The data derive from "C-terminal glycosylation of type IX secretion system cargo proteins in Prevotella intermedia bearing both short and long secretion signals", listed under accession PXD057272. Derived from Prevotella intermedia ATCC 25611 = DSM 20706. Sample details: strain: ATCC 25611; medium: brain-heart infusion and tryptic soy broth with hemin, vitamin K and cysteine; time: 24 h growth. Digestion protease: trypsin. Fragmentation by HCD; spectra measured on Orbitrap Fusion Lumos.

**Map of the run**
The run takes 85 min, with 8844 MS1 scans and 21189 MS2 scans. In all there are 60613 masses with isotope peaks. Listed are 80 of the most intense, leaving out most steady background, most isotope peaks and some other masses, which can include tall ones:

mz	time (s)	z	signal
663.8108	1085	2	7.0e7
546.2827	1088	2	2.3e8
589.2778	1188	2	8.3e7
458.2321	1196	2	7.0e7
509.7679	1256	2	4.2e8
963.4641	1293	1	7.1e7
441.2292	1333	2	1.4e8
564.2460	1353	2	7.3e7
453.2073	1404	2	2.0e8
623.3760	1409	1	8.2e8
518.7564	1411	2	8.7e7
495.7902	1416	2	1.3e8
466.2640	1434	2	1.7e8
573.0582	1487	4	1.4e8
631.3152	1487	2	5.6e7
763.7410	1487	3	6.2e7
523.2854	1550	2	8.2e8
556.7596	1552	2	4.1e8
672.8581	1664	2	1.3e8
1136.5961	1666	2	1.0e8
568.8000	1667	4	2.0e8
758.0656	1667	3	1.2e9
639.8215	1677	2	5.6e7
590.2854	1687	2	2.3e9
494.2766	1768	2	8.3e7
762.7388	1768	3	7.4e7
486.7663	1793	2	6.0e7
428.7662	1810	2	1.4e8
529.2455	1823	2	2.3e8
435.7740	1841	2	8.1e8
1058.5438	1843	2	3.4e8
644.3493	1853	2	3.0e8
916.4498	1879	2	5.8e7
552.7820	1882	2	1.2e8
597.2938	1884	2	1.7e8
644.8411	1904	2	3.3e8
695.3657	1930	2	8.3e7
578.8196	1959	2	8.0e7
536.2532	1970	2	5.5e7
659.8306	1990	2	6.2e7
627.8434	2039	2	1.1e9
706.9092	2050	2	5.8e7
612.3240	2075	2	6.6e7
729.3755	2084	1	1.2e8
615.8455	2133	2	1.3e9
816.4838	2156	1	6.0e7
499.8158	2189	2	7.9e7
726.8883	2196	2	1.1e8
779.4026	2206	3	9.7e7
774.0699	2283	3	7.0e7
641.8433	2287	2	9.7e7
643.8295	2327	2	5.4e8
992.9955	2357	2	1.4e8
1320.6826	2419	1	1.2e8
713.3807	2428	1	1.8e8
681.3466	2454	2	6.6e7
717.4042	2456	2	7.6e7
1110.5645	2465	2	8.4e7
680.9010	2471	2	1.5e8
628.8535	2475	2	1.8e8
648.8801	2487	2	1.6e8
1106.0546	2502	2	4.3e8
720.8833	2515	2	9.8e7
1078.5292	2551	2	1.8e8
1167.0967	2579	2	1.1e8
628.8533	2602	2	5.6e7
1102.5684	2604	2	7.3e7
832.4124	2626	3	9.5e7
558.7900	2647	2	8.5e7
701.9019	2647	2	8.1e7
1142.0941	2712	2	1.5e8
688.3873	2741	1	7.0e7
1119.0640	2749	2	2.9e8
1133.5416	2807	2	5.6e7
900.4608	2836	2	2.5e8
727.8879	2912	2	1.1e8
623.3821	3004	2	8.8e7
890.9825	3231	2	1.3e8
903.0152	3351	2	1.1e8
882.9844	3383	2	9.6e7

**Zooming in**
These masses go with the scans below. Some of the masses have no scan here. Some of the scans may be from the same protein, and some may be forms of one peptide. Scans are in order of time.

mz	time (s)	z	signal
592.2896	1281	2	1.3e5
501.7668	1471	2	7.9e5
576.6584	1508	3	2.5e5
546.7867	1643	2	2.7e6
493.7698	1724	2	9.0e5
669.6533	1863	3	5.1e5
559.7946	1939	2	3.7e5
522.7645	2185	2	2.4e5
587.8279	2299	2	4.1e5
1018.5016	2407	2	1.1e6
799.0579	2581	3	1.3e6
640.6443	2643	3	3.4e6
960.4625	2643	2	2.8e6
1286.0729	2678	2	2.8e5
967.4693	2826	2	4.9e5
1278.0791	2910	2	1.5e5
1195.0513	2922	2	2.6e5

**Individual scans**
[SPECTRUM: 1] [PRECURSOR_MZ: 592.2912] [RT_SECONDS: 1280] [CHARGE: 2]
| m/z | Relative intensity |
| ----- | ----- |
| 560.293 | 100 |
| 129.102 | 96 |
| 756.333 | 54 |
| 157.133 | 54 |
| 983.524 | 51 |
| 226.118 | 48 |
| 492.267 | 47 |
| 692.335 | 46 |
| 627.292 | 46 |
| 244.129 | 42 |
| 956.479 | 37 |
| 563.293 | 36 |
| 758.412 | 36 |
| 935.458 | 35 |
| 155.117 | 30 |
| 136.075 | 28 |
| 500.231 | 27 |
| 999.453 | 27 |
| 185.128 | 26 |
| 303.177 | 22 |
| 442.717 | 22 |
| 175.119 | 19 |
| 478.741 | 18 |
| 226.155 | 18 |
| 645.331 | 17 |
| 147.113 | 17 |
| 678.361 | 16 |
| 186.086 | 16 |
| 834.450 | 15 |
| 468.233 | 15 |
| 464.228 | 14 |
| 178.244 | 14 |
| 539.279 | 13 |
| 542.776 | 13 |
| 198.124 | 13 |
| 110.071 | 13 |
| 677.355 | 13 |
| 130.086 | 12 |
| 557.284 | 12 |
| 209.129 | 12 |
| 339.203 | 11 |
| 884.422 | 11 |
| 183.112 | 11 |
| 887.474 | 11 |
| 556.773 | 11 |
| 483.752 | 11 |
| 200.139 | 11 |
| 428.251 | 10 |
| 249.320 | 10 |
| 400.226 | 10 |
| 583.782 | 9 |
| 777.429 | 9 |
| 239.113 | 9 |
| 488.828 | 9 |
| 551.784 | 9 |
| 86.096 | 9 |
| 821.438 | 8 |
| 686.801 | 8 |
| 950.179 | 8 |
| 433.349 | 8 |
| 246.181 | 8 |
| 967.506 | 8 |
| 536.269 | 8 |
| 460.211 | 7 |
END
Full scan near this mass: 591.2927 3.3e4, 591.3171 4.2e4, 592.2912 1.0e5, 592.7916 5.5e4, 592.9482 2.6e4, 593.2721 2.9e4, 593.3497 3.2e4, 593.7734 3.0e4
Interpreted peaks:
m/z 175.12: y1
m/z 464.23: y4
m/z 627.29: y5
m/z 756.33: y6
m/z 884.42: y7
m/z 442.72: y7++
m/z 999.45: y8
m/z 500.23: y8++
m/z 556.77: y9++
m/z 185.13: b2
m/z 428.25: b4
m/z 563.29: y5-CH4SO
m/z 692.34: y6-CH4SO
m/z 935.46: y8-CH4SO
m/z 468.23: y8-CH4SO++
m/z 539.28: b5-H2O
m/z 157.13: a2
m/z 560.29: p-CH4SO++
m/z 583.78: p-NH3++
m/z 86.10: L/I immonium
m/z 136.08: Y immonium
Leading candidate: ALDKEYAAM[Oxidation]R
Estimated confidence: 99%
From: Thioredoxin (CTI16_06425, A0A2G8I5H5)

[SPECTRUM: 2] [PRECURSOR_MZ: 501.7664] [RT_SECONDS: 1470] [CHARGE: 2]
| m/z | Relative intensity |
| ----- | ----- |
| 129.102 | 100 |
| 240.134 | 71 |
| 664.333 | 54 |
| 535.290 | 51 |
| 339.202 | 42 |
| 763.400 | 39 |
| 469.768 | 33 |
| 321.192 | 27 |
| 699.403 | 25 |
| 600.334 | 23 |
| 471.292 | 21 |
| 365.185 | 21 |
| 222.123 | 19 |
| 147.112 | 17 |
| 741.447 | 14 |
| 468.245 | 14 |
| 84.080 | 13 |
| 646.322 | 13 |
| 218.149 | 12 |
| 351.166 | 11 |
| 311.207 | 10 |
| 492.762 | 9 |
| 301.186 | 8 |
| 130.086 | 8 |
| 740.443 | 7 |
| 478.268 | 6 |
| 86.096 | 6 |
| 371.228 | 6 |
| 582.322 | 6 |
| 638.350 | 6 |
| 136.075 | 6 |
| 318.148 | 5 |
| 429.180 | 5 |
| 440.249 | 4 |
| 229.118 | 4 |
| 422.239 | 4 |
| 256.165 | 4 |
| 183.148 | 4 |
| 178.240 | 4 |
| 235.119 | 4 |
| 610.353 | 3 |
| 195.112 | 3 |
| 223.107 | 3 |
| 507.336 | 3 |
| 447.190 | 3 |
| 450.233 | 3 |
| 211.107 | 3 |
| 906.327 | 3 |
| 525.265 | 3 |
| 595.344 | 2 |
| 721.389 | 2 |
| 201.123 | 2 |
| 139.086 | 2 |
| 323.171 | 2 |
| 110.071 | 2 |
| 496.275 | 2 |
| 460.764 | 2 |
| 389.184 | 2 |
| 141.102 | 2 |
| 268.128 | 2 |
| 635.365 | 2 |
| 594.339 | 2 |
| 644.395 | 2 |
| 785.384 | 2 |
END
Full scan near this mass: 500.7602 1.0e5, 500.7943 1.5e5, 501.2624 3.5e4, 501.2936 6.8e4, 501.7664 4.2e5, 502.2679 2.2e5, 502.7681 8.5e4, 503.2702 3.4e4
Interpreted peaks:
m/z 147.11: y1
m/z 218.15: y2
m/z 365.19: y3
m/z 478.27: y4
m/z 535.29: y5
m/z 664.33: y6
m/z 763.40: y7
m/z 240.13: b2
m/z 339.20: b3
m/z 468.25: b4
m/z 525.27: b5
m/z 638.35: b6
m/z 785.38: b7
m/z 129.10: y1-H2O
m/z 130.09: y1-NH3
m/z 201.12: y2-NH3
m/z 301.19: y3-CH4SO
m/z 471.29: y5-CH4SO
m/z 600.33: y6-CH4SO
m/z 646.32: y6-H2O
m/z 699.40: y7-CH4SO
m/z 222.12: b2-H2O
m/z 223.11: b2-NH3
m/z 321.19: b3-H2O
m/z 450.23: b4-H2O
m/z 721.39: b7-CH4SO
m/z 311.21: a3
m/z 440.25: a4
m/z 610.35: a6
m/z 469.77: p-CH4SO++
m/z 492.76: p-H2O++
m/z 211.11: internal VE-H2O
m/z 229.12: internal VE
m/z 318.15: internal GIM[Oxidation]
m/z 389.18: internal GIM[Oxidation]A
m/z 447.19: internal EGIM[Oxidation]
m/z 84.08: K-NH3 immonium
m/z 86.10: L/I immonium
Leading candidate: [Gln->pyro-Glu]-QKVEGIM[Oxidation]AK
Estimated confidence: 99%
From: Thioredoxin (CTI16_06425, A0A2G8I5H5)

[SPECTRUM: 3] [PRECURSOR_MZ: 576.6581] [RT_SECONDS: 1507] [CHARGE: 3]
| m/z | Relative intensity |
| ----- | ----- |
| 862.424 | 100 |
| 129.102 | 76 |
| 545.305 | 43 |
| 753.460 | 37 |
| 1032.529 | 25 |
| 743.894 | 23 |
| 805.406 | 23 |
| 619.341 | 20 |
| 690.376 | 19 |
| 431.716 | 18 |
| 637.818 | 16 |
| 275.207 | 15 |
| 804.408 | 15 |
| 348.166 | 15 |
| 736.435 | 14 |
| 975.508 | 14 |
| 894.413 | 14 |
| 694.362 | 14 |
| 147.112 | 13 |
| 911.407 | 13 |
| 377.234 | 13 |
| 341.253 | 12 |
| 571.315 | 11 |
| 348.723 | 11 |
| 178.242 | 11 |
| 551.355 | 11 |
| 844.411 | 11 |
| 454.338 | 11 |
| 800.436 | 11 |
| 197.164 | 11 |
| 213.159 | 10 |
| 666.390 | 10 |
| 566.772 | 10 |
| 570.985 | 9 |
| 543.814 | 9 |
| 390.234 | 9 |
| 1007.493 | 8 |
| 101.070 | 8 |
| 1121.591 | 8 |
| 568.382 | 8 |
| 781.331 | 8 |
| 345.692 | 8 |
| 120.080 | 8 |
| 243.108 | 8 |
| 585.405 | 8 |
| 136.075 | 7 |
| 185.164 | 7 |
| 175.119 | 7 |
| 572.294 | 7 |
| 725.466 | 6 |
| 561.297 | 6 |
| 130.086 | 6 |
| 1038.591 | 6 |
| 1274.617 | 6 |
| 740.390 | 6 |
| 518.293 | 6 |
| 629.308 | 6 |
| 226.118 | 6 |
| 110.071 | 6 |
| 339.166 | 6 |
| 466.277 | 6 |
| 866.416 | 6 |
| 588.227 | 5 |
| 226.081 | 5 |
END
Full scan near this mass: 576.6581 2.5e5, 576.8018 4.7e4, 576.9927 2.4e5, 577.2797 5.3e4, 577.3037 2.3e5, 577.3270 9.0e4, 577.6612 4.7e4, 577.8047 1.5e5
Interpreted peaks:
m/z 147.11: y1
m/z 275.21: y2
m/z 390.23: y3
m/z 518.29: y4
m/z 619.34: y5
m/z 690.38: y6
m/z 345.69: y6++
m/z 805.41: y7
m/z 862.42: y8
m/z 431.72: y8++
m/z 975.51: y9
m/z 1032.53: y10
m/z 637.82: y12++
m/z 694.36: y13++
m/z 743.89: y14++
m/z 800.44: y15++
m/z 341.25: b3
m/z 454.34: b4
m/z 568.38: b5
m/z 348.72: b6++
m/z 753.46: b7
m/z 377.23: b7++
m/z 1038.59: b10
m/z 129.10: y1-H2O
m/z 130.09: y1-NH3
m/z 844.41: y8-H2O
m/z 629.31: y12-NH3++
m/z 551.36: b5-NH3
m/z 736.44: b7-NH3
m/z 725.47: a7
m/z 570.99: p-NH3+++
m/z 185.16: internal IV-CO
m/z 213.16: internal IV
m/z 243.11: internal NQ
m/z 101.07: Q immonium
m/z 571.32: p-NH3+++ isotope
Leading candidate: KIVINQGLGDATQDKK
Estimated confidence: 99%
From: Large ribosomal subunit protein uL5 (rplE, A0A0H5B2S4)

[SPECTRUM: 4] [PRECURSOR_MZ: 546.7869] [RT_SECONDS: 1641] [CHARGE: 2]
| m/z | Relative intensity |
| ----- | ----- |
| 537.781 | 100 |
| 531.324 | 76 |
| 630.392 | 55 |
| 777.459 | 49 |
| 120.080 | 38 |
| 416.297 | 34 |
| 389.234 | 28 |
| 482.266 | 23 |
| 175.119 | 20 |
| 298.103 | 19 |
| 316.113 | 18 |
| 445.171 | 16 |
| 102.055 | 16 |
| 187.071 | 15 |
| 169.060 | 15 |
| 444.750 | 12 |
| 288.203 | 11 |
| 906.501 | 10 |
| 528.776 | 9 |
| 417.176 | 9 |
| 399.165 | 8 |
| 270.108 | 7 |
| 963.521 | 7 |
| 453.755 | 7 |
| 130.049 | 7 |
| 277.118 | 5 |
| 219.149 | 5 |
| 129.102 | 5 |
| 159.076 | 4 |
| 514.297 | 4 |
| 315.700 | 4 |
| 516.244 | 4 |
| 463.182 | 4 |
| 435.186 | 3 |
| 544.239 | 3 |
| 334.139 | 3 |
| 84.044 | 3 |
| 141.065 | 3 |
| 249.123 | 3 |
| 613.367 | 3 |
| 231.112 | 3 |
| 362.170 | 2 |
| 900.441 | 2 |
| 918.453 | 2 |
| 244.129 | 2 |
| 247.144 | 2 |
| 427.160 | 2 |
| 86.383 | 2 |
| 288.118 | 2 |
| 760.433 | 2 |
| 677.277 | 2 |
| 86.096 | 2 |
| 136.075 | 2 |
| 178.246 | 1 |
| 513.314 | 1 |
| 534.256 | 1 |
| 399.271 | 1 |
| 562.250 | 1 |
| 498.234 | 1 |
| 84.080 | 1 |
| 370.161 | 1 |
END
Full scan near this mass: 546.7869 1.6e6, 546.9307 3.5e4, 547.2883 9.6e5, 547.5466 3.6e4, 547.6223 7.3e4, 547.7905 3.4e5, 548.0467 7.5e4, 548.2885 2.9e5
Interpreted peaks:
m/z 175.12: y1
m/z 288.20: y2
m/z 416.30: y3
m/z 531.32: y4
m/z 630.39: y5
m/z 315.70: y5++
m/z 777.46: y6
m/z 389.23: y6++
m/z 906.50: y7
m/z 453.76: y7++
m/z 963.52: y8
m/z 482.27: y8++
m/z 187.07: b2
m/z 316.11: b3
m/z 463.18: b4
m/z 562.25: b5
m/z 677.28: b6
m/z 918.45: b8
m/z 399.27: y3-NH3
m/z 513.31: y4-H2O
m/z 514.30: y4-NH3
m/z 613.37: y5-NH3
m/z 760.43: y6-NH3
m/z 444.75: y7-H2O++
m/z 169.06: b2-H2O
m/z 298.10: b3-H2O
m/z 445.17: b4-H2O
m/z 544.24: b5-H2O
m/z 900.44: b8-H2O
m/z 102.06: a1
m/z 159.08: a2
m/z 288.12: a3
m/z 435.19: a4
m/z 534.26: a5
m/z 537.78: p-H2O++
m/z 219.15: internal FV-CO
m/z 244.13: internal DK
m/z 247.14: internal FV
m/z 249.12: internal EF-CO
m/z 277.12: internal EF
m/z 334.14: internal GEF
m/z 362.17: internal FVD
m/z 84.04: E-H2O immonium
m/z 84.08: K-NH3 immonium
m/z 86.10: L/I immonium
m/z 120.08: F immonium
Leading candidate: EGEFVDKIR
Estimated confidence: 99%
From: Imidazolonepropionase (hutI, A0A3R8N6D2)

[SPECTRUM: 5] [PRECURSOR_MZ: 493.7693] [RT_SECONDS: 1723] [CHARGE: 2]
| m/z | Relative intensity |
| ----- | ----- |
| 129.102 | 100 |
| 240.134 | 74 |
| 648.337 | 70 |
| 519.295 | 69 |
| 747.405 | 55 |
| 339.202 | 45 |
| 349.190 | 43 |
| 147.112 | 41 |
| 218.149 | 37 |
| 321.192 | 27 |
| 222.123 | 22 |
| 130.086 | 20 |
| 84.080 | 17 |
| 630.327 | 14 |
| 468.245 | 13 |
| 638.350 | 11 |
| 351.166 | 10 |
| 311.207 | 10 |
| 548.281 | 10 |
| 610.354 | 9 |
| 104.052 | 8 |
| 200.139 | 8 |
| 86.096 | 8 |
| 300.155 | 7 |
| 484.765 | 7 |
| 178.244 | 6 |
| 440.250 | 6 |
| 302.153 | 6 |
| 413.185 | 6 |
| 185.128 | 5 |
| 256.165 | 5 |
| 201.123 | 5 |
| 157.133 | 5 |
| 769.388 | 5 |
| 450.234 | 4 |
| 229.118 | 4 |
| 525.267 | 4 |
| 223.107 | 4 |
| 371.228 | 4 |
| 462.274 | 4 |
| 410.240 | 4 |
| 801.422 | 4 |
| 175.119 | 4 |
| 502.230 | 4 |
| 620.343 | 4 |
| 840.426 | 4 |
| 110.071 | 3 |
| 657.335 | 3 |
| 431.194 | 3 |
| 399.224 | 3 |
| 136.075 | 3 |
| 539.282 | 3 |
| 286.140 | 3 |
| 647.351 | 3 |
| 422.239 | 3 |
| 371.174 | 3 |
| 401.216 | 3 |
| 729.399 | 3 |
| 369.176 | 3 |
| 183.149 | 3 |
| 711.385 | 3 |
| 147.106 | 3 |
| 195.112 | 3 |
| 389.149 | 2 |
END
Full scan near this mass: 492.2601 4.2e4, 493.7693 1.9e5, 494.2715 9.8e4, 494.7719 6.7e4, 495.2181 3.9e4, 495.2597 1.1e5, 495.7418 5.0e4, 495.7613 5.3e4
Compared with scan 2, this peptide measures about 15.99 Da lighter. Shared peaks include that scan's b2, b3, b4, b5, b6, y1 and y2. Shifted by that mass: scan 2's b7 to 769.39, y3 to 349.19, y4 to 462.27, y5 to 519.30, y6 to 648.34.
Interpreted peaks:
m/z 147.11: y1
m/z 218.15: y2
m/z 349.19: y3
m/z 462.27: y4
m/z 519.30: y5
m/z 648.34: y6
m/z 747.41: y7
m/z 240.13: b2
m/z 339.20: b3
m/z 468.25: b4
m/z 525.27: b5
m/z 638.35: b6
m/z 769.39: b7
m/z 840.43: b8
m/z 129.10: y1-H2O
m/z 130.09: y1-NH3
m/z 200.14: y2-H2O
m/z 201.12: y2-NH3
m/z 630.33: y6-H2O
m/z 729.40: y7-H2O
m/z 222.12: b2-H2O
m/z 223.11: b2-NH3
m/z 321.19: b3-H2O
m/z 450.23: b4-H2O
m/z 620.34: b6-H2O
m/z 311.21: a3
m/z 440.25: a4
m/z 610.35: a6
m/z 484.77: p-H2O++
m/z 229.12: internal VE
m/z 286.14: internal VEG
m/z 300.16: internal EGI
m/z 302.15: internal GIM
m/z 399.22: internal VEGI
m/z 431.19: internal EGIM
m/z 84.08: K-NH3 immonium
m/z 86.10: L/I immonium
m/z 104.05: M immonium
Leading candidate: [Gln->pyro-Glu]-QKVEGIMAK
Estimated confidence: 99%
From: Thioredoxin (CTI16_06425, A0A2G8I5H5)

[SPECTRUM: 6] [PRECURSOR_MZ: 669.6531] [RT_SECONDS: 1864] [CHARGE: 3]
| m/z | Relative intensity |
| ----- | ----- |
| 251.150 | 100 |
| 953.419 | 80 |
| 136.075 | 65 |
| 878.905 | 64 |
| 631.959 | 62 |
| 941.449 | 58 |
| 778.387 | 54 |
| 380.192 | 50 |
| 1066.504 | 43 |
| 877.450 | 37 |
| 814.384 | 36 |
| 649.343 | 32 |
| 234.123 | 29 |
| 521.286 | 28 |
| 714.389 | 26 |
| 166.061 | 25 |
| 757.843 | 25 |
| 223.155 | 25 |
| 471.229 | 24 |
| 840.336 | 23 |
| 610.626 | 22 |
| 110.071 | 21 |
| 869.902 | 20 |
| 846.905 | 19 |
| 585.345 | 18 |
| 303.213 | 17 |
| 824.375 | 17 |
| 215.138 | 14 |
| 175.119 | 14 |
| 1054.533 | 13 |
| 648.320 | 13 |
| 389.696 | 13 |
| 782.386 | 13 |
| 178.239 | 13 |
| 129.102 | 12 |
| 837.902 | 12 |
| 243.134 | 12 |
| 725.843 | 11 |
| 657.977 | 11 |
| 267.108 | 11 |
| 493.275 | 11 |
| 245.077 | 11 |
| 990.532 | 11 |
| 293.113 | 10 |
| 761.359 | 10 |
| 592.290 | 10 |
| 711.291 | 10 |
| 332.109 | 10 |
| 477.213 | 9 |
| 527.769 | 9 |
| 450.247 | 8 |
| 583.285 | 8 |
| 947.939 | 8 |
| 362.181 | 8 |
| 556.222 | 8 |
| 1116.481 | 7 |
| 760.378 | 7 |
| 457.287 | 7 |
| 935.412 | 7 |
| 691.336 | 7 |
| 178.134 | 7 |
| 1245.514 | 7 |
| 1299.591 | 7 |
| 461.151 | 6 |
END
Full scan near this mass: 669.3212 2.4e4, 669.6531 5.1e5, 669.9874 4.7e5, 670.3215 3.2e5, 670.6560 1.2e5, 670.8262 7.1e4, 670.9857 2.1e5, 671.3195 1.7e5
Interpreted peaks:
m/z 175.12: y1
m/z 303.21: y2
m/z 450.25: y3
m/z 521.29: y4
m/z 649.34: y5
m/z 778.39: y6
m/z 389.70: y6++
m/z 941.45: y7
m/z 471.23: y7++
m/z 1054.53: y8
m/z 527.77: y8++
m/z 592.29: y9++
m/z 757.84: y12++
m/z 814.38: y13++
m/z 878.91: y14++
m/z 631.96: y15+++
m/z 251.15: b2
m/z 380.19: b3
m/z 493.28: b4
m/z 824.38: b7
m/z 953.42: b8
m/z 477.21: b8++
m/z 1066.50: b9
m/z 457.29: y4-CH4SO
m/z 585.35: y5-CH4SO
m/z 714.39: y6-CH4SO
m/z 760.38: y6-H2O
m/z 761.36: y6-NH3
m/z 877.45: y7-CH4SO
m/z 990.53: y8-CH4SO
m/z 583.29: y9-H2O++
m/z 725.84: y12-CH4SO++
m/z 782.39: y13-CH4SO++
m/z 846.91: y14-CH4SO++
m/z 869.90: y14-H2O++
m/z 362.18: b3-H2O
m/z 691.34: b6-H2O
m/z 935.41: b8-H2O
m/z 223.16: a2
m/z 648.32: p-CH4SO+++
m/z 215.14: internal EL-CO
m/z 243.13: internal EL
m/z 245.08: internal ED
m/z 267.11: internal HE
m/z 293.11: internal YE
m/z 332.11: internal SED
m/z 461.15: internal SEDE
m/z 110.07: H immonium
m/z 136.08: Y immonium
Leading candidate: LHELSEDELYEQAM[Oxidation]KR
Estimated confidence: 99%
From: Imidazolonepropionase (hutI, A0A3R8N6D2)

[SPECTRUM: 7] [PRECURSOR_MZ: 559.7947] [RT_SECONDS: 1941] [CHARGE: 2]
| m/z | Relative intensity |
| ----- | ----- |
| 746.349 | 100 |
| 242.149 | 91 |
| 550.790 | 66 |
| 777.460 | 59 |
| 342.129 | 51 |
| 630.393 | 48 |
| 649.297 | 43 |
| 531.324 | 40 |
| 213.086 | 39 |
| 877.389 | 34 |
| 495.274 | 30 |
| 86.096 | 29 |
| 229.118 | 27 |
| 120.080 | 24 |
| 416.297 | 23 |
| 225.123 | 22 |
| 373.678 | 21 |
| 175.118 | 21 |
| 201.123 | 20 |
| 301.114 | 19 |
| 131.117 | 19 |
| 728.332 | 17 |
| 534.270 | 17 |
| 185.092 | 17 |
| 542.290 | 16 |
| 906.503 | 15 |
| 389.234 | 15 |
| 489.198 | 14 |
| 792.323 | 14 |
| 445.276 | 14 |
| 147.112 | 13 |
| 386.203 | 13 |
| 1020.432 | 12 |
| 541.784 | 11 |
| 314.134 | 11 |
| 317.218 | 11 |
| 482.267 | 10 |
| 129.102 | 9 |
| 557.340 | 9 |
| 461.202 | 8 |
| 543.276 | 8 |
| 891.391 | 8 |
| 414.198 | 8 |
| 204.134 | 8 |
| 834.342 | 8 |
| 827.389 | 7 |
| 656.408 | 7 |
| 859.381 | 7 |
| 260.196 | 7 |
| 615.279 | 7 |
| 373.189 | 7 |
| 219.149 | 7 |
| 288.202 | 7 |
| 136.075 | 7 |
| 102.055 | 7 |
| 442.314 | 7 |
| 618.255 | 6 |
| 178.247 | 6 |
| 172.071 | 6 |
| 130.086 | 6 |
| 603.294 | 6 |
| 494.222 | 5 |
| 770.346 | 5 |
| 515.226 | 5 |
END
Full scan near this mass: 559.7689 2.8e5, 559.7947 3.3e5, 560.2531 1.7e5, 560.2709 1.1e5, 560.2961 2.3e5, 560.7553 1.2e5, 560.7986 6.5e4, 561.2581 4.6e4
Compared with scan 4, this peptide measures about 26.02 Da heavier. Recurring here: that scan's y2, y3, y4, y5, y6, y6++, y7 and y8++. Shifted by that mass: that scan's b2 to 213.09, b3 to 342.13, b4 to 489.20.
Interpreted peaks:
m/z 175.12: y1
m/z 288.20: y2
m/z 416.30: y3
m/z 531.32: y4
m/z 630.39: y5
m/z 777.46: y6
m/z 389.23: y6++
m/z 906.50: y7
m/z 482.27: y8++
m/z 213.09: b2
m/z 342.13: b3
m/z 489.20: b4
m/z 185.09: a2
m/z 314.13: a3
m/z 461.20: a4
m/z 550.79: p-H2O++
m/z 86.10: L/I immonium
m/z 102.06: E immonium
m/z 120.08: F immonium
Leading candidate: [Delta:H(2)C(2)]-EGEFVDKIR
Estimated confidence: 90%
From: Imidazolonepropionase (hutI, A0A3R8N6D2)

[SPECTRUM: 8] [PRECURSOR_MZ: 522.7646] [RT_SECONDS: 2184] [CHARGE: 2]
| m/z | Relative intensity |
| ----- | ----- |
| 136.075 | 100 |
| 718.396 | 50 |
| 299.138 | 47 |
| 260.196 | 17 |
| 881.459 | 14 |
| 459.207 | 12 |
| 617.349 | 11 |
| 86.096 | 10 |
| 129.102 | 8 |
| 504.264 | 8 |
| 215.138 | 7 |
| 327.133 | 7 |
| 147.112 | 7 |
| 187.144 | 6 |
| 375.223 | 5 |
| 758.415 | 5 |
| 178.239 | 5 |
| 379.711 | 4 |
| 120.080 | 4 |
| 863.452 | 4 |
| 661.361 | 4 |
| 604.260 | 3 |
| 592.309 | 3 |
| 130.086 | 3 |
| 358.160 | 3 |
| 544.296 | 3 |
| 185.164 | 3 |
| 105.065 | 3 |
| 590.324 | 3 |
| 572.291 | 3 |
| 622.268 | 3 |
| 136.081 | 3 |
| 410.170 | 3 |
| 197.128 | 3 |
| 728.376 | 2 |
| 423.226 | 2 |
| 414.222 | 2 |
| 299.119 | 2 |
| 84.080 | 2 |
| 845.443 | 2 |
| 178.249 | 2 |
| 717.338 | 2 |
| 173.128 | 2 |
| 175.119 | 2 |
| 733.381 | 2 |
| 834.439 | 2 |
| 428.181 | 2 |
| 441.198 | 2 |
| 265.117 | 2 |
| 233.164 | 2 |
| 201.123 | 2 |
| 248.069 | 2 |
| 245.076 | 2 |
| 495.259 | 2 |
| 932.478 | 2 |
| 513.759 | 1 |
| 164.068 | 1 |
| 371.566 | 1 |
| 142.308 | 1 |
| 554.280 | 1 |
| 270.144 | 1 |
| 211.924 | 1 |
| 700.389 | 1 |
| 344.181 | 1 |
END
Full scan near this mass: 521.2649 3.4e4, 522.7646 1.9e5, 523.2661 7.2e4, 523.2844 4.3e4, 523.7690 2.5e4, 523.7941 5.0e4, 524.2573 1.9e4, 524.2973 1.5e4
Interpreted peaks:
m/z 147.11: y1
m/z 260.20: y2
m/z 375.22: y3
m/z 504.26: y4
m/z 617.35: y5
m/z 718.40: y6
m/z 881.46: y7
m/z 327.13: b2
m/z 428.18: b3
m/z 129.10: y1-H2O
m/z 130.09: y1-NH3
m/z 700.39: y6-H2O
m/z 863.45: y7-H2O
m/z 410.17: b3-H2O
m/z 299.14: a2
m/z 513.76: p-H2O++
m/z 187.14: internal TL-CO
m/z 197.13: internal TL-H2O
m/z 215.14: internal TL
m/z 245.08: internal ED
m/z 265.12: internal YT
m/z 344.18: internal TLE
m/z 358.16: internal LED
m/z 459.21: internal TLED
m/z 84.08: K-NH3 immonium
m/z 86.10: L/I immonium
m/z 136.08: Y immonium
Leading candidate: YYTLEDIK
Estimated confidence: 99%
From: DUF2059 domain-containing protein (CLI71_04390, A0A2A6EGZ6)

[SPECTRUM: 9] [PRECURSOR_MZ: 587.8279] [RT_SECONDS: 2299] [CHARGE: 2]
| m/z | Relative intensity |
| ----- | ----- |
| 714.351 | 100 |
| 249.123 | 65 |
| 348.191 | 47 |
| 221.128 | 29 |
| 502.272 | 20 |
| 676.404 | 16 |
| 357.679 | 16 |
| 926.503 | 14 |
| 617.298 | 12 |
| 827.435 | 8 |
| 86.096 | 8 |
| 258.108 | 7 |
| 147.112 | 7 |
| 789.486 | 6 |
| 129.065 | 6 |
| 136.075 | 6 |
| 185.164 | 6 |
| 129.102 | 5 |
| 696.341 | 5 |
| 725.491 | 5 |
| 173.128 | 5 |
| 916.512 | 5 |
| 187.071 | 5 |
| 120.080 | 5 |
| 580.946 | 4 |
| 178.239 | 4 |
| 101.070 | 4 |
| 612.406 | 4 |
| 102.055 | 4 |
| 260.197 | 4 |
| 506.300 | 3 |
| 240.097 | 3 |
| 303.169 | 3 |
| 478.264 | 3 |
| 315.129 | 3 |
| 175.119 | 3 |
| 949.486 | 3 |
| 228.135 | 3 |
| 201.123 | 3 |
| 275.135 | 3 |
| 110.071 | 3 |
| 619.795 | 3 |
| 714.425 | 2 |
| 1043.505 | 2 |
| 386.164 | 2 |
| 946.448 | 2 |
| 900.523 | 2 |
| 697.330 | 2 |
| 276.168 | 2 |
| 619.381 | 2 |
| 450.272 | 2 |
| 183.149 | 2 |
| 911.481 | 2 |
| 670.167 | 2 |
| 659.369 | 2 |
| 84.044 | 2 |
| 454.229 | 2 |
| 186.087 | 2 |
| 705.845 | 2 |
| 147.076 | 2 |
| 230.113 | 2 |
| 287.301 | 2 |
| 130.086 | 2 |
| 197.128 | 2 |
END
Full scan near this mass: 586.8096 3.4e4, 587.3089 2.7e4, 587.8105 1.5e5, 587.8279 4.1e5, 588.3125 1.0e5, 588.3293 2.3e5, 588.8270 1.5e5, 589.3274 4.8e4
Interpreted peaks:
m/z 147.11: y1
m/z 260.20: y2
m/z 506.30: y4
m/z 619.38: y5
m/z 676.40: y6
m/z 789.49: y7
m/z 129.07: b2
m/z 258.11: b3
m/z 386.16: b4
m/z 129.10: y1-H2O
m/z 130.09: y1-NH3
m/z 612.41: y6-CH4SO
m/z 725.49: y7-CH4SO
m/z 900.52: y8-NH3
m/z 240.10: b3-H2O
m/z 101.07: a2
m/z 230.11: a3
m/z 84.04: E-H2O immonium
m/z 86.10: L/I immonium
m/z 102.06: E immonium
Leading candidate: AGEQLGIM[Oxidation]VLK
Estimated confidence: 90%
From: DUF2059 domain-containing protein (CLI71_04390, A0A2A6EGZ6)
Further peaks fit a co-eluting peptide: TFVIPDNVGGR, 2+, precursor 587.81. Ions: y1 175.12, b2 249.12, b3 348.19, y5 502.27, y6 617.30, y7 714.35, y8 827.44, y9 926.50

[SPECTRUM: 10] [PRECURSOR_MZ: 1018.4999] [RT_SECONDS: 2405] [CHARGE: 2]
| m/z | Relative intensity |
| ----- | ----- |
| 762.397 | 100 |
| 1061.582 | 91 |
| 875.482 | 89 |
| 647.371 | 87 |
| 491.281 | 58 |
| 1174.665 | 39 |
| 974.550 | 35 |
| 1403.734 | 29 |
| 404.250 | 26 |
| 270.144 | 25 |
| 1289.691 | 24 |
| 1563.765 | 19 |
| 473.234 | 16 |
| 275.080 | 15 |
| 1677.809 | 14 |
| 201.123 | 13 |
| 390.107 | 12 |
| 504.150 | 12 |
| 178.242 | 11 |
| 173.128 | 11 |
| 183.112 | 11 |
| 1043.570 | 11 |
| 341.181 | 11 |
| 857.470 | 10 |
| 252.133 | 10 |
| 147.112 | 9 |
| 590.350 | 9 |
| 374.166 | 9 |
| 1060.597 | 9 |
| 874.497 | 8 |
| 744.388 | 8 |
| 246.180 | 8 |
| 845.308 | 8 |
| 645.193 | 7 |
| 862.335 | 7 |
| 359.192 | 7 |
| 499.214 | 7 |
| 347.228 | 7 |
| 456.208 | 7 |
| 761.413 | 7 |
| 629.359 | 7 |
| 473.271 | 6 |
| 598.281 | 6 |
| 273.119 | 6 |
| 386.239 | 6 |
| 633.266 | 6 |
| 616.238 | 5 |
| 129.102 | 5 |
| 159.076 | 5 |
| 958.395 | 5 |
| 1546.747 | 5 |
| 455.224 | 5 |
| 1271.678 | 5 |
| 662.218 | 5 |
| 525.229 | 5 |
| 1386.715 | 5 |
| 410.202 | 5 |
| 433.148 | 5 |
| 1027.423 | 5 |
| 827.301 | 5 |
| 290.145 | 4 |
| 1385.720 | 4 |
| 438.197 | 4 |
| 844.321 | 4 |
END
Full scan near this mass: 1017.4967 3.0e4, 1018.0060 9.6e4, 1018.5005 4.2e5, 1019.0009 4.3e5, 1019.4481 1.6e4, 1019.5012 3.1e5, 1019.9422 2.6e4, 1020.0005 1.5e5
Interpreted peaks:
m/z 147.11: y1
m/z 246.18: y2
m/z 347.23: y3
m/z 404.25: y4
m/z 491.28: y5
m/z 590.35: y6
m/z 647.37: y7
m/z 762.40: y8
m/z 875.48: y9
m/z 974.55: y10
m/z 1061.58: y11
m/z 1174.67: y12
m/z 1289.69: y13
m/z 1403.73: y14
m/z 1563.77: y15
m/z 1677.81: y16
m/z 201.12: b2
m/z 359.19: b4
m/z 473.23: b5
m/z 633.27: b6
m/z 862.34: b8
m/z 129.10: y1-H2O
m/z 386.24: y4-H2O
m/z 473.27: y5-H2O
m/z 629.36: y7-H2O
m/z 744.39: y8-H2O
m/z 857.47: y9-H2O
m/z 1043.57: y11-H2O
m/z 1271.68: y13-H2O
m/z 1385.72: y14-H2O
m/z 1386.72: y14-NH3
m/z 1546.75: y15-NH3
m/z 183.11: b2-H2O
m/z 270.14: b3-H2O
m/z 341.18: b4-H2O
m/z 455.22: b5-H2O
m/z 456.21: b5-NH3
m/z 616.24: b6-NH3
m/z 844.32: b8-H2O
m/z 845.31: b8-NH3
m/z 958.40: b9-NH3
m/z 173.13: a2
m/z 159.08: internal SA
m/z 273.12: internal SAN
m/z 275.08: internal NC[Carbamidomethyl]
m/z 374.17: internal TSAN
m/z 390.11: internal C[Carbamidomethyl]ND
m/z 433.15: internal SANC[Carbamidomethyl]
m/z 504.15: internal NC[Carbamidomethyl]ND
Leading candidate: VTSANC[Carbamidomethyl]NDLSVIDGVSGTVK
Estimated confidence: 99%
From: Peptidase (CTM58_10955, A0A2M8TQN0)

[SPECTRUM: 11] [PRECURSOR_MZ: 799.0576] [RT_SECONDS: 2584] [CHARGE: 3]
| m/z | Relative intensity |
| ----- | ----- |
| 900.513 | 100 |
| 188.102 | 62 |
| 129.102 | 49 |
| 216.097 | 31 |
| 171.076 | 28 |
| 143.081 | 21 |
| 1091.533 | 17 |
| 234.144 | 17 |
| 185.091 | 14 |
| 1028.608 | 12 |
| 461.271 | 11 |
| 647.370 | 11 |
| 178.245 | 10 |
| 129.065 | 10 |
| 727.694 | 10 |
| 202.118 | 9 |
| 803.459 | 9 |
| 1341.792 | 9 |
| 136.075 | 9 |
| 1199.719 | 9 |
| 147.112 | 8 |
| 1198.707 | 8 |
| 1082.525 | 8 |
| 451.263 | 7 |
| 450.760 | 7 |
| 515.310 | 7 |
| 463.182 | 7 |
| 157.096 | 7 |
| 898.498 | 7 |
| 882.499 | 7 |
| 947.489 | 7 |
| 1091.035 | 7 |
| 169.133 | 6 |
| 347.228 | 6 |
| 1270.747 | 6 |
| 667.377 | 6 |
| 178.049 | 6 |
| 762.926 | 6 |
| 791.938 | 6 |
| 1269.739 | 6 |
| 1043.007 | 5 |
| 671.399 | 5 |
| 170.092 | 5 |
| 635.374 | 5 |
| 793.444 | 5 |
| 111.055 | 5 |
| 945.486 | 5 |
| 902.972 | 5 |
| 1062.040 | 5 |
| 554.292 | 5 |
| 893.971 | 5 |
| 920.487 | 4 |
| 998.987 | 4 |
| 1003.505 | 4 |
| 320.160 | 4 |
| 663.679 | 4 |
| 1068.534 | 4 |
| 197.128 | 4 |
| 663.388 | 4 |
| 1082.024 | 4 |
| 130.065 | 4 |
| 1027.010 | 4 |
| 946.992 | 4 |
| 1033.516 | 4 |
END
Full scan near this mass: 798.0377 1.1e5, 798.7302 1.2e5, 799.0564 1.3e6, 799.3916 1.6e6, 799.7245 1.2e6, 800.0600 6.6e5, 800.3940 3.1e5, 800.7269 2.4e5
Interpreted peaks: none made
Leading candidate: no confident match

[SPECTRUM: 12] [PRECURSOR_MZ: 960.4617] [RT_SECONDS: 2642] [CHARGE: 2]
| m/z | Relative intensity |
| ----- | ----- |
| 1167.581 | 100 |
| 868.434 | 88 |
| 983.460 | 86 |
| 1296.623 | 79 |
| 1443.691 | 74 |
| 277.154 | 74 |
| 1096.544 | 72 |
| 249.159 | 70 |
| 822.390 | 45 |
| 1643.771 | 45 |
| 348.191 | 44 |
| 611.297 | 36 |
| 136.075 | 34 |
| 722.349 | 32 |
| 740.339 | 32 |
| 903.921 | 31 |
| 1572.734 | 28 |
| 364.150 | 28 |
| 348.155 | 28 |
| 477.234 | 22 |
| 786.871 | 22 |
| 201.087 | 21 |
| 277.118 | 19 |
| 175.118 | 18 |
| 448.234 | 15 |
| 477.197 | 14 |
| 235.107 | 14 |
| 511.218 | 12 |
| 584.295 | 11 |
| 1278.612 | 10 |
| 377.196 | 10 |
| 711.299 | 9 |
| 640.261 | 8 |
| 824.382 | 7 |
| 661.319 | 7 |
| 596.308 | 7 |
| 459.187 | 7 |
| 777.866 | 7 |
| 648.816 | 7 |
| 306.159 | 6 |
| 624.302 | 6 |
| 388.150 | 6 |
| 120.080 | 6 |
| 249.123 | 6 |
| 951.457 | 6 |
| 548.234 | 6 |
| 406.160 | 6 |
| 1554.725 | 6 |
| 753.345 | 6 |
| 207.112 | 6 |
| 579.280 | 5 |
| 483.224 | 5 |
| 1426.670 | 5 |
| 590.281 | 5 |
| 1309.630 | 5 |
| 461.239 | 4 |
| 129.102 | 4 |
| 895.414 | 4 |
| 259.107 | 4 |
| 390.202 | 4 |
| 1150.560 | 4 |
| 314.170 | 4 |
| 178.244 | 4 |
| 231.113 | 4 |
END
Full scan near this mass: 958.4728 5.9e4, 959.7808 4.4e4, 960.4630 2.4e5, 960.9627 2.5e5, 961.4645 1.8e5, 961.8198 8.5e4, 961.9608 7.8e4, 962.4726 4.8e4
Interpreted peaks:
m/z 175.12: y1
m/z 306.16: y2
m/z 377.20: y3
m/z 448.23: y4
m/z 611.30: y5
m/z 740.34: y6
m/z 868.43: y7
m/z 983.46: y8
m/z 1096.54: y9
m/z 1167.58: y10
m/z 584.30: y10++
m/z 1296.62: y11
m/z 648.82: y11++
m/z 1443.69: y12
m/z 722.35: y12++
m/z 1572.73: y13
m/z 786.87: y13++
m/z 1643.77: y14
m/z 822.39: y14++
m/z 903.92: y15++
m/z 277.15: b2
m/z 348.19: b3
m/z 477.23: b4
m/z 624.30: b5
m/z 753.35: b6
m/z 824.38: b7
m/z 1309.63: b11
m/z 483.22: y8-H2O++
m/z 1150.56: y10-NH3
m/z 1278.61: y11-H2O
m/z 1426.67: y12-NH3
m/z 1554.73: y13-H2O
m/z 777.87: y13-H2O++
m/z 895.41: y15-NH3++
m/z 249.16: a2
m/z 596.31: a5
m/z 951.46: p-H2O++
m/z 201.09: internal AE
m/z 207.11: internal YA-CO
m/z 235.11: internal YA
m/z 249.12: internal EF-CO
m/z 259.11: internal EF-H2O
m/z 277.12: internal EF
m/z 314.17: internal EAL
m/z 348.16: internal AEF
m/z 364.15: internal YAE
m/z 388.15: internal EFE-H2O
m/z 406.16: internal EFE
m/z 461.24: internal FEAL
m/z 477.20: internal AEFE
m/z 511.22: internal YAEF
m/z 120.08: F immonium
m/z 136.08: Y immonium
Leading candidate: IYAEFEALDKEYAAMR
Estimated confidence: 99%
From: Thioredoxin (CTI16_06425, A0A2G8I5H5)

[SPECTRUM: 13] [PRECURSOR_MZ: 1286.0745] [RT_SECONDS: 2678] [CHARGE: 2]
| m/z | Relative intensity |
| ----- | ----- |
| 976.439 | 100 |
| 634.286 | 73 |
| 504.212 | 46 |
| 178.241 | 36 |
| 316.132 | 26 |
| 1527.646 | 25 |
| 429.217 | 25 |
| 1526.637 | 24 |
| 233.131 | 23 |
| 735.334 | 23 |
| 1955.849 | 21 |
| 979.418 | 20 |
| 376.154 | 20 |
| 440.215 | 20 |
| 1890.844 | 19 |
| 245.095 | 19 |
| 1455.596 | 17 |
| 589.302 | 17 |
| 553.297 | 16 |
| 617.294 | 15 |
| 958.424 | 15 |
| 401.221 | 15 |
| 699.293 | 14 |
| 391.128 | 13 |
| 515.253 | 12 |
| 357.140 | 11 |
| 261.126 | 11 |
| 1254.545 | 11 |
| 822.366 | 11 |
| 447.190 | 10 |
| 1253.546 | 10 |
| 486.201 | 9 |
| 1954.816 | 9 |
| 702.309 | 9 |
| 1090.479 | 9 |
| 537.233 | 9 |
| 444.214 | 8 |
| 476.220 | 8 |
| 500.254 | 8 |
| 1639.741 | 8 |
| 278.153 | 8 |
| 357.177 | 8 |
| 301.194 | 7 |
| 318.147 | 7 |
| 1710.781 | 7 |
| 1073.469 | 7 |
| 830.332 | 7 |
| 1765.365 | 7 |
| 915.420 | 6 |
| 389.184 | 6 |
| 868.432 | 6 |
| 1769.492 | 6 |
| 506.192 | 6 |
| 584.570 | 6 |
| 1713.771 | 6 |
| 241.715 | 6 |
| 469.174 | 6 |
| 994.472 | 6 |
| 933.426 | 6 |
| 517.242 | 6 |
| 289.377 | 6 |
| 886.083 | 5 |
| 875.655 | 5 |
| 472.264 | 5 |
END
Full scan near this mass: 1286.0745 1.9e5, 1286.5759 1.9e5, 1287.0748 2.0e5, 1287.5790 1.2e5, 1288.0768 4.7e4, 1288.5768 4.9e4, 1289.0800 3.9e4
Interpreted peaks:
m/z 278.15: y2
m/z 537.23: y5
m/z 634.29: y6
m/z 735.33: y7
m/z 822.37: y8
m/z 976.44: y10
m/z 1090.48: y11
m/z 1253.55: y12
m/z 1455.60: y14
m/z 1526.64: y15
m/z 261.13: b2
m/z 376.15: b3
m/z 447.19: b4
m/z 504.21: b5
m/z 617.29: b6
m/z 958.42: y10-H2O
m/z 1890.84: y19-CH4SO
m/z 440.22: b5-CH4SO
m/z 486.20: b5-H2O
m/z 553.30: b6-CH4SO
m/z 233.13: a2
m/z 476.22: a5
m/z 589.30: a6
m/z 245.10: internal PM[Oxidation]
m/z 316.13: internal PM[Oxidation]A
m/z 357.14: internal PSGD
m/z 357.18: internal IDAG
m/z 391.13: internal SGDM
m/z 429.22: internal LPM[Oxidation]A
m/z 500.25: internal PM[Oxidation]AIA
m/z 1254.55: y12 isotope
m/z 1527.65: y15 isotope
Leading candidate: M[Oxidation]IDAGLPM[Oxidation]AIASDYNPGSTPSGDMK
Estimated confidence: 99%
From: Imidazolonepropionase (hutI, A0A3R8N6D2)

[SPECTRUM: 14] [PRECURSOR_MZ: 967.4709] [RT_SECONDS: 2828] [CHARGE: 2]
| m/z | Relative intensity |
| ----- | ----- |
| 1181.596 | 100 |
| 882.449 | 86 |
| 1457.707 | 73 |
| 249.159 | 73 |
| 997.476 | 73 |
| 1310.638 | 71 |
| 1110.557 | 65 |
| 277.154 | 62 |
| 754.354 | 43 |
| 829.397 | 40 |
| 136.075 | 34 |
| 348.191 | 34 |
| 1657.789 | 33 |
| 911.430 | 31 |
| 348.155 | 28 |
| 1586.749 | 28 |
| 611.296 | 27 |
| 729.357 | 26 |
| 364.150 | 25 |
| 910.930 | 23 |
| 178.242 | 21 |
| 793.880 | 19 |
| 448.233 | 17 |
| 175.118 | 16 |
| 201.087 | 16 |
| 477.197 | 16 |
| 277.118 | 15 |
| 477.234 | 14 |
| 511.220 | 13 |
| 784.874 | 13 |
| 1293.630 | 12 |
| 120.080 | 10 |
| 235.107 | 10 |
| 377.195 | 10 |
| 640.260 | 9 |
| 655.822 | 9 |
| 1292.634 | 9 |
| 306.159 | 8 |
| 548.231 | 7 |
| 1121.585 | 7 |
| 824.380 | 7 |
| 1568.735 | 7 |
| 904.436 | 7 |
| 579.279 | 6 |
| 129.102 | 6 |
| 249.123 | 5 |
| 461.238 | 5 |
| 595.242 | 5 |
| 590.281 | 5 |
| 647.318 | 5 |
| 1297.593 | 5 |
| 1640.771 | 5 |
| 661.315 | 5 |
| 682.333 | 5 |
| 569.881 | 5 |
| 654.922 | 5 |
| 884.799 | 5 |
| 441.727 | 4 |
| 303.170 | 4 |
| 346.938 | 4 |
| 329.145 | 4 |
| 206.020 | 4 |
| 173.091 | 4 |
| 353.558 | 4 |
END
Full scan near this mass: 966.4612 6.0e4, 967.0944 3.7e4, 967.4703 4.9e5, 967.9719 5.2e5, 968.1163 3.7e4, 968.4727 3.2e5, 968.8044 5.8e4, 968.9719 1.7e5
Relative to scan 12, the neutral mass is about 14.02 Da heavier. The peaks in common include scan 12's b3, b4, b7, y1, y2, y3, y4 and y5. Moved by the same mass: that scan's y6 to 754.35, y7 to 882.45, y8 to 997.48, y9 to 1110.56, y10 to 1181.60.
Interpreted peaks:
m/z 175.12: y1
m/z 306.16: y2
m/z 377.20: y3
m/z 448.23: y4
m/z 611.30: y5
m/z 754.35: y6
m/z 882.45: y7
m/z 997.48: y8
m/z 1110.56: y9
m/z 1181.60: y10
m/z 1310.64: y11
m/z 655.82: y11++
m/z 1457.71: y12
m/z 729.36: y12++
m/z 1586.75: y13
m/z 793.88: y13++
m/z 1657.79: y14
m/z 829.40: y14++
m/z 910.93: y15++
m/z 277.15: b2
m/z 348.19: b3
m/z 477.23: b4
m/z 824.38: b7
m/z 1292.63: y11-H2O
m/z 1568.74: y13-H2O
m/z 784.87: y13-H2O++
m/z 1640.77: y14-NH3
m/z 249.16: a2
m/z 173.09: internal AE-CO
m/z 201.09: internal AE
m/z 235.11: internal YA
m/z 249.12: internal EF-CO
m/z 277.12: internal EF
m/z 348.16: internal AEF
m/z 364.15: internal YAE
m/z 461.24: internal FEAL
m/z 477.20: internal AEFE
m/z 511.22: internal YAEF
m/z 120.08: F immonium
m/z 136.08: Y immonium
m/z 911.43: y15++ isotope
m/z 1293.63: y11-H2O isotope
Leading candidate: IYAEFEALDKE[Methyl]YAAMR
Estimated confidence: 90%
From: Thioredoxin (CTI16_06425, A0A2G8I5H5)

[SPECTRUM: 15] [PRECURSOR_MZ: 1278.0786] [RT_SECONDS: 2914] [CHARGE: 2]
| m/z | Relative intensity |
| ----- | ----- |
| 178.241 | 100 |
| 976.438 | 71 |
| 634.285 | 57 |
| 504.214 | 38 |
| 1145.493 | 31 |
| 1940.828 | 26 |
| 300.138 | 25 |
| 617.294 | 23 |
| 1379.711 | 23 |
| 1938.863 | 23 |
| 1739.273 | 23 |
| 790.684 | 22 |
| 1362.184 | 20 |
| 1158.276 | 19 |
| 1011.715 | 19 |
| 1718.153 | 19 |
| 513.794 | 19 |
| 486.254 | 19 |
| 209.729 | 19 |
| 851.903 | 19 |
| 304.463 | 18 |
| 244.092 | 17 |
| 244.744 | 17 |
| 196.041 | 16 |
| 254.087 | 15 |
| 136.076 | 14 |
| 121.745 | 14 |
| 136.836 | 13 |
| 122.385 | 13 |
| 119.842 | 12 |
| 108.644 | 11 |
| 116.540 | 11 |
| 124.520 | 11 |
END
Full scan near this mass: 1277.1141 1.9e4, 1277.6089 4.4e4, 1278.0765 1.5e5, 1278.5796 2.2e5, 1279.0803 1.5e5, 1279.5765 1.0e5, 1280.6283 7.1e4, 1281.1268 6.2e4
Compared with scan 13, this peptide measures about 15.99 Da lighter. Recurring here: scan 13's b5, b6, y6 and y10.
Interpreted peaks:
m/z 634.29: y6
m/z 976.44: y10
m/z 1938.86: y19
m/z 504.21: b5
m/z 617.29: b6
m/z 244.09: internal DAG
m/z 300.14: internal PMA
m/z 136.08: Y immonium
Leading candidate: M[Oxidation]IDAGLPMAIASDYNPGSTPSGDMK
Estimated confidence: 60%
From: Imidazolonepropionase (hutI, A0A3R8N6D2), if the peptide is right

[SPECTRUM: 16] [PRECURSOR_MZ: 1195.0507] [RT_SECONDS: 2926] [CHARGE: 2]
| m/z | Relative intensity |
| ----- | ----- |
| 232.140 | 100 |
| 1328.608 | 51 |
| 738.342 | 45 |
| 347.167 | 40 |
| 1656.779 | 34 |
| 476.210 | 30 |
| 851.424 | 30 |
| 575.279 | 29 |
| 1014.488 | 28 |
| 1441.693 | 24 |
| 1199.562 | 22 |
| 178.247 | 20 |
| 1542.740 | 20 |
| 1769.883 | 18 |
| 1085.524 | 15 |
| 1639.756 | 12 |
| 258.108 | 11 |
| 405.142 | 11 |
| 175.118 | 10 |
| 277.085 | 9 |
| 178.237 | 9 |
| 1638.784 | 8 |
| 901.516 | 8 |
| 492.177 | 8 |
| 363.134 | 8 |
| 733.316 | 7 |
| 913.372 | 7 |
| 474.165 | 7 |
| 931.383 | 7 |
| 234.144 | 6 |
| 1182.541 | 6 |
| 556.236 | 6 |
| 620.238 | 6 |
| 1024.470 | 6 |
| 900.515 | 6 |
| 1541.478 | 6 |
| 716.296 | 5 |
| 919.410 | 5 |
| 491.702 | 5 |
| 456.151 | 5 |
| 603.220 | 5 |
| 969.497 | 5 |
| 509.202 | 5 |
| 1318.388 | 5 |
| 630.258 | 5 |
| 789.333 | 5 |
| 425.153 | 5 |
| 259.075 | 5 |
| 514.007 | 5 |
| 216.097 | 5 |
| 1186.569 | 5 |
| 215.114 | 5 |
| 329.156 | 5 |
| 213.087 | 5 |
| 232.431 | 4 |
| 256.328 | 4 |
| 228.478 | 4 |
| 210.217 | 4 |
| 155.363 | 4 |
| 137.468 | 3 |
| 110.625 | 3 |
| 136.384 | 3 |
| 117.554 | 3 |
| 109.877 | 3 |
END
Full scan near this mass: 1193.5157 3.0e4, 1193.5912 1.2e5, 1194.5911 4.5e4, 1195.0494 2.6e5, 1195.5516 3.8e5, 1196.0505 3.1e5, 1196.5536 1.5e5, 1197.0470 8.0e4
Interpreted peaks:
m/z 175.12: y1
m/z 232.14: y2
m/z 347.17: y3
m/z 476.21: y4
m/z 575.28: y5
m/z 738.34: y6
m/z 851.42: y7
m/z 1014.49: y8
m/z 1085.52: y9
m/z 1199.56: y10
m/z 1328.61: y11
m/z 1441.69: y12
m/z 1542.74: y13
m/z 1656.78: y14
m/z 1769.88: y15
m/z 258.11: b3
m/z 405.14: b4
m/z 492.18: b5
m/z 620.24: b6
m/z 733.32: b7
m/z 215.11: y2-NH3
m/z 329.16: y3-H2O
m/z 1182.54: y10-NH3
m/z 1638.78: y14-H2O
m/z 1639.76: y14-NH3
m/z 474.17: b5-H2O
m/z 556.24: b6-CH4SO
m/z 716.30: b7-NH3
m/z 931.38: b9-NH3
m/z 216.10: internal SQ
m/z 259.08: internal EM[Oxidation]-H2O
m/z 277.09: internal EM[Oxidation]
m/z 363.13: internal M[Oxidation]SQ
Leading candidate: GAEM[Oxidation]SQLNTIENAYLYVEN[Deamidated]GR
Estimated confidence: 99%
From: Imidazolonepropionase (hutI, A0A3R8N6D2)

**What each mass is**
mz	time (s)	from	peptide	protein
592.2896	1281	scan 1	ALDKEYAAM[Oxidation]R	Thioredoxin (A0A2G8I5H5)
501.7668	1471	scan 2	[Gln->pyro-Glu]-QKVEGIM[Oxidation]AK	Thioredoxin (A0A2G8I5H5)
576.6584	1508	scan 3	KIVINQGLGDATQDKK	rplE
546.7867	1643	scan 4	EGEFVDKIR	hutI
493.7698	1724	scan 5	[Gln->pyro-Glu]-QKVEGIMAK	Thioredoxin (A0A2G8I5H5)
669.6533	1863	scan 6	LHELSEDELYEQAM[Oxidation]KR	hutI
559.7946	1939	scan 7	[Delta:H(2)C(2)]-EGEFVDKIR	hutI
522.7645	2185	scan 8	YYTLEDIK	DUF2059 domain-containing protein (A0A2A6EGZ6)
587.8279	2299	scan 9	AGEQLGIM[Oxidation]VLK	DUF2059 domain-containing protein (A0A2A6EGZ6)
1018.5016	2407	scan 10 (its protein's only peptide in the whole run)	VTSANC[Carbamidomethyl]NDLSVIDGVSGTVK	Peptidase (A0A2M8TQN0) (rests on one peptide)
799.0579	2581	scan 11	unlabelled	-
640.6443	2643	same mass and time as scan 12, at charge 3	IYAEFEALDKEYAAMR	Thioredoxin (A0A2G8I5H5)
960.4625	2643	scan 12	IYAEFEALDKEYAAMR	Thioredoxin (A0A2G8I5H5)
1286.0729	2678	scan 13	M[Oxidation]IDAGLPM[Oxidation]AIASDYNPGSTPSGDMK	hutI
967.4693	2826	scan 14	IYAEFEALDKE[Methyl]YAAMR	Thioredoxin (A0A2G8I5H5)
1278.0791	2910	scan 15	M[Oxidation]IDAGLPMAIASDYNPGSTPSGDMK (uncertain)	hutI, if the peptide is right
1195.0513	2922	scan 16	GAEM[Oxidation]SQLNTIENAYLYVEN[Deamidated]GR	hutI

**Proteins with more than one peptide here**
- Scans 1, 2, 5, 12 and 14: 3 peptides of Thioredoxin (CTI16_06425, A0A2G8I5H5). These scans cover residues 34-49 and 62-70 of its 280 residues.
- Scans 4, 6, 7, 13 and 16: 4 peptides of Imidazolonepropionase (hutI, A0A3R8N6D2). These scans cover residues 24-44, 89-97, 118-133 and 311-335 of its 414 residues. Scan 15 may belong here too.
- Scans 8 and 9: 2 peptides of DUF2059 domain-containing protein (CLI71_04390, A0A2A6EGZ6). These scans cover residues 101-108 and 136-146 of its 162 residues.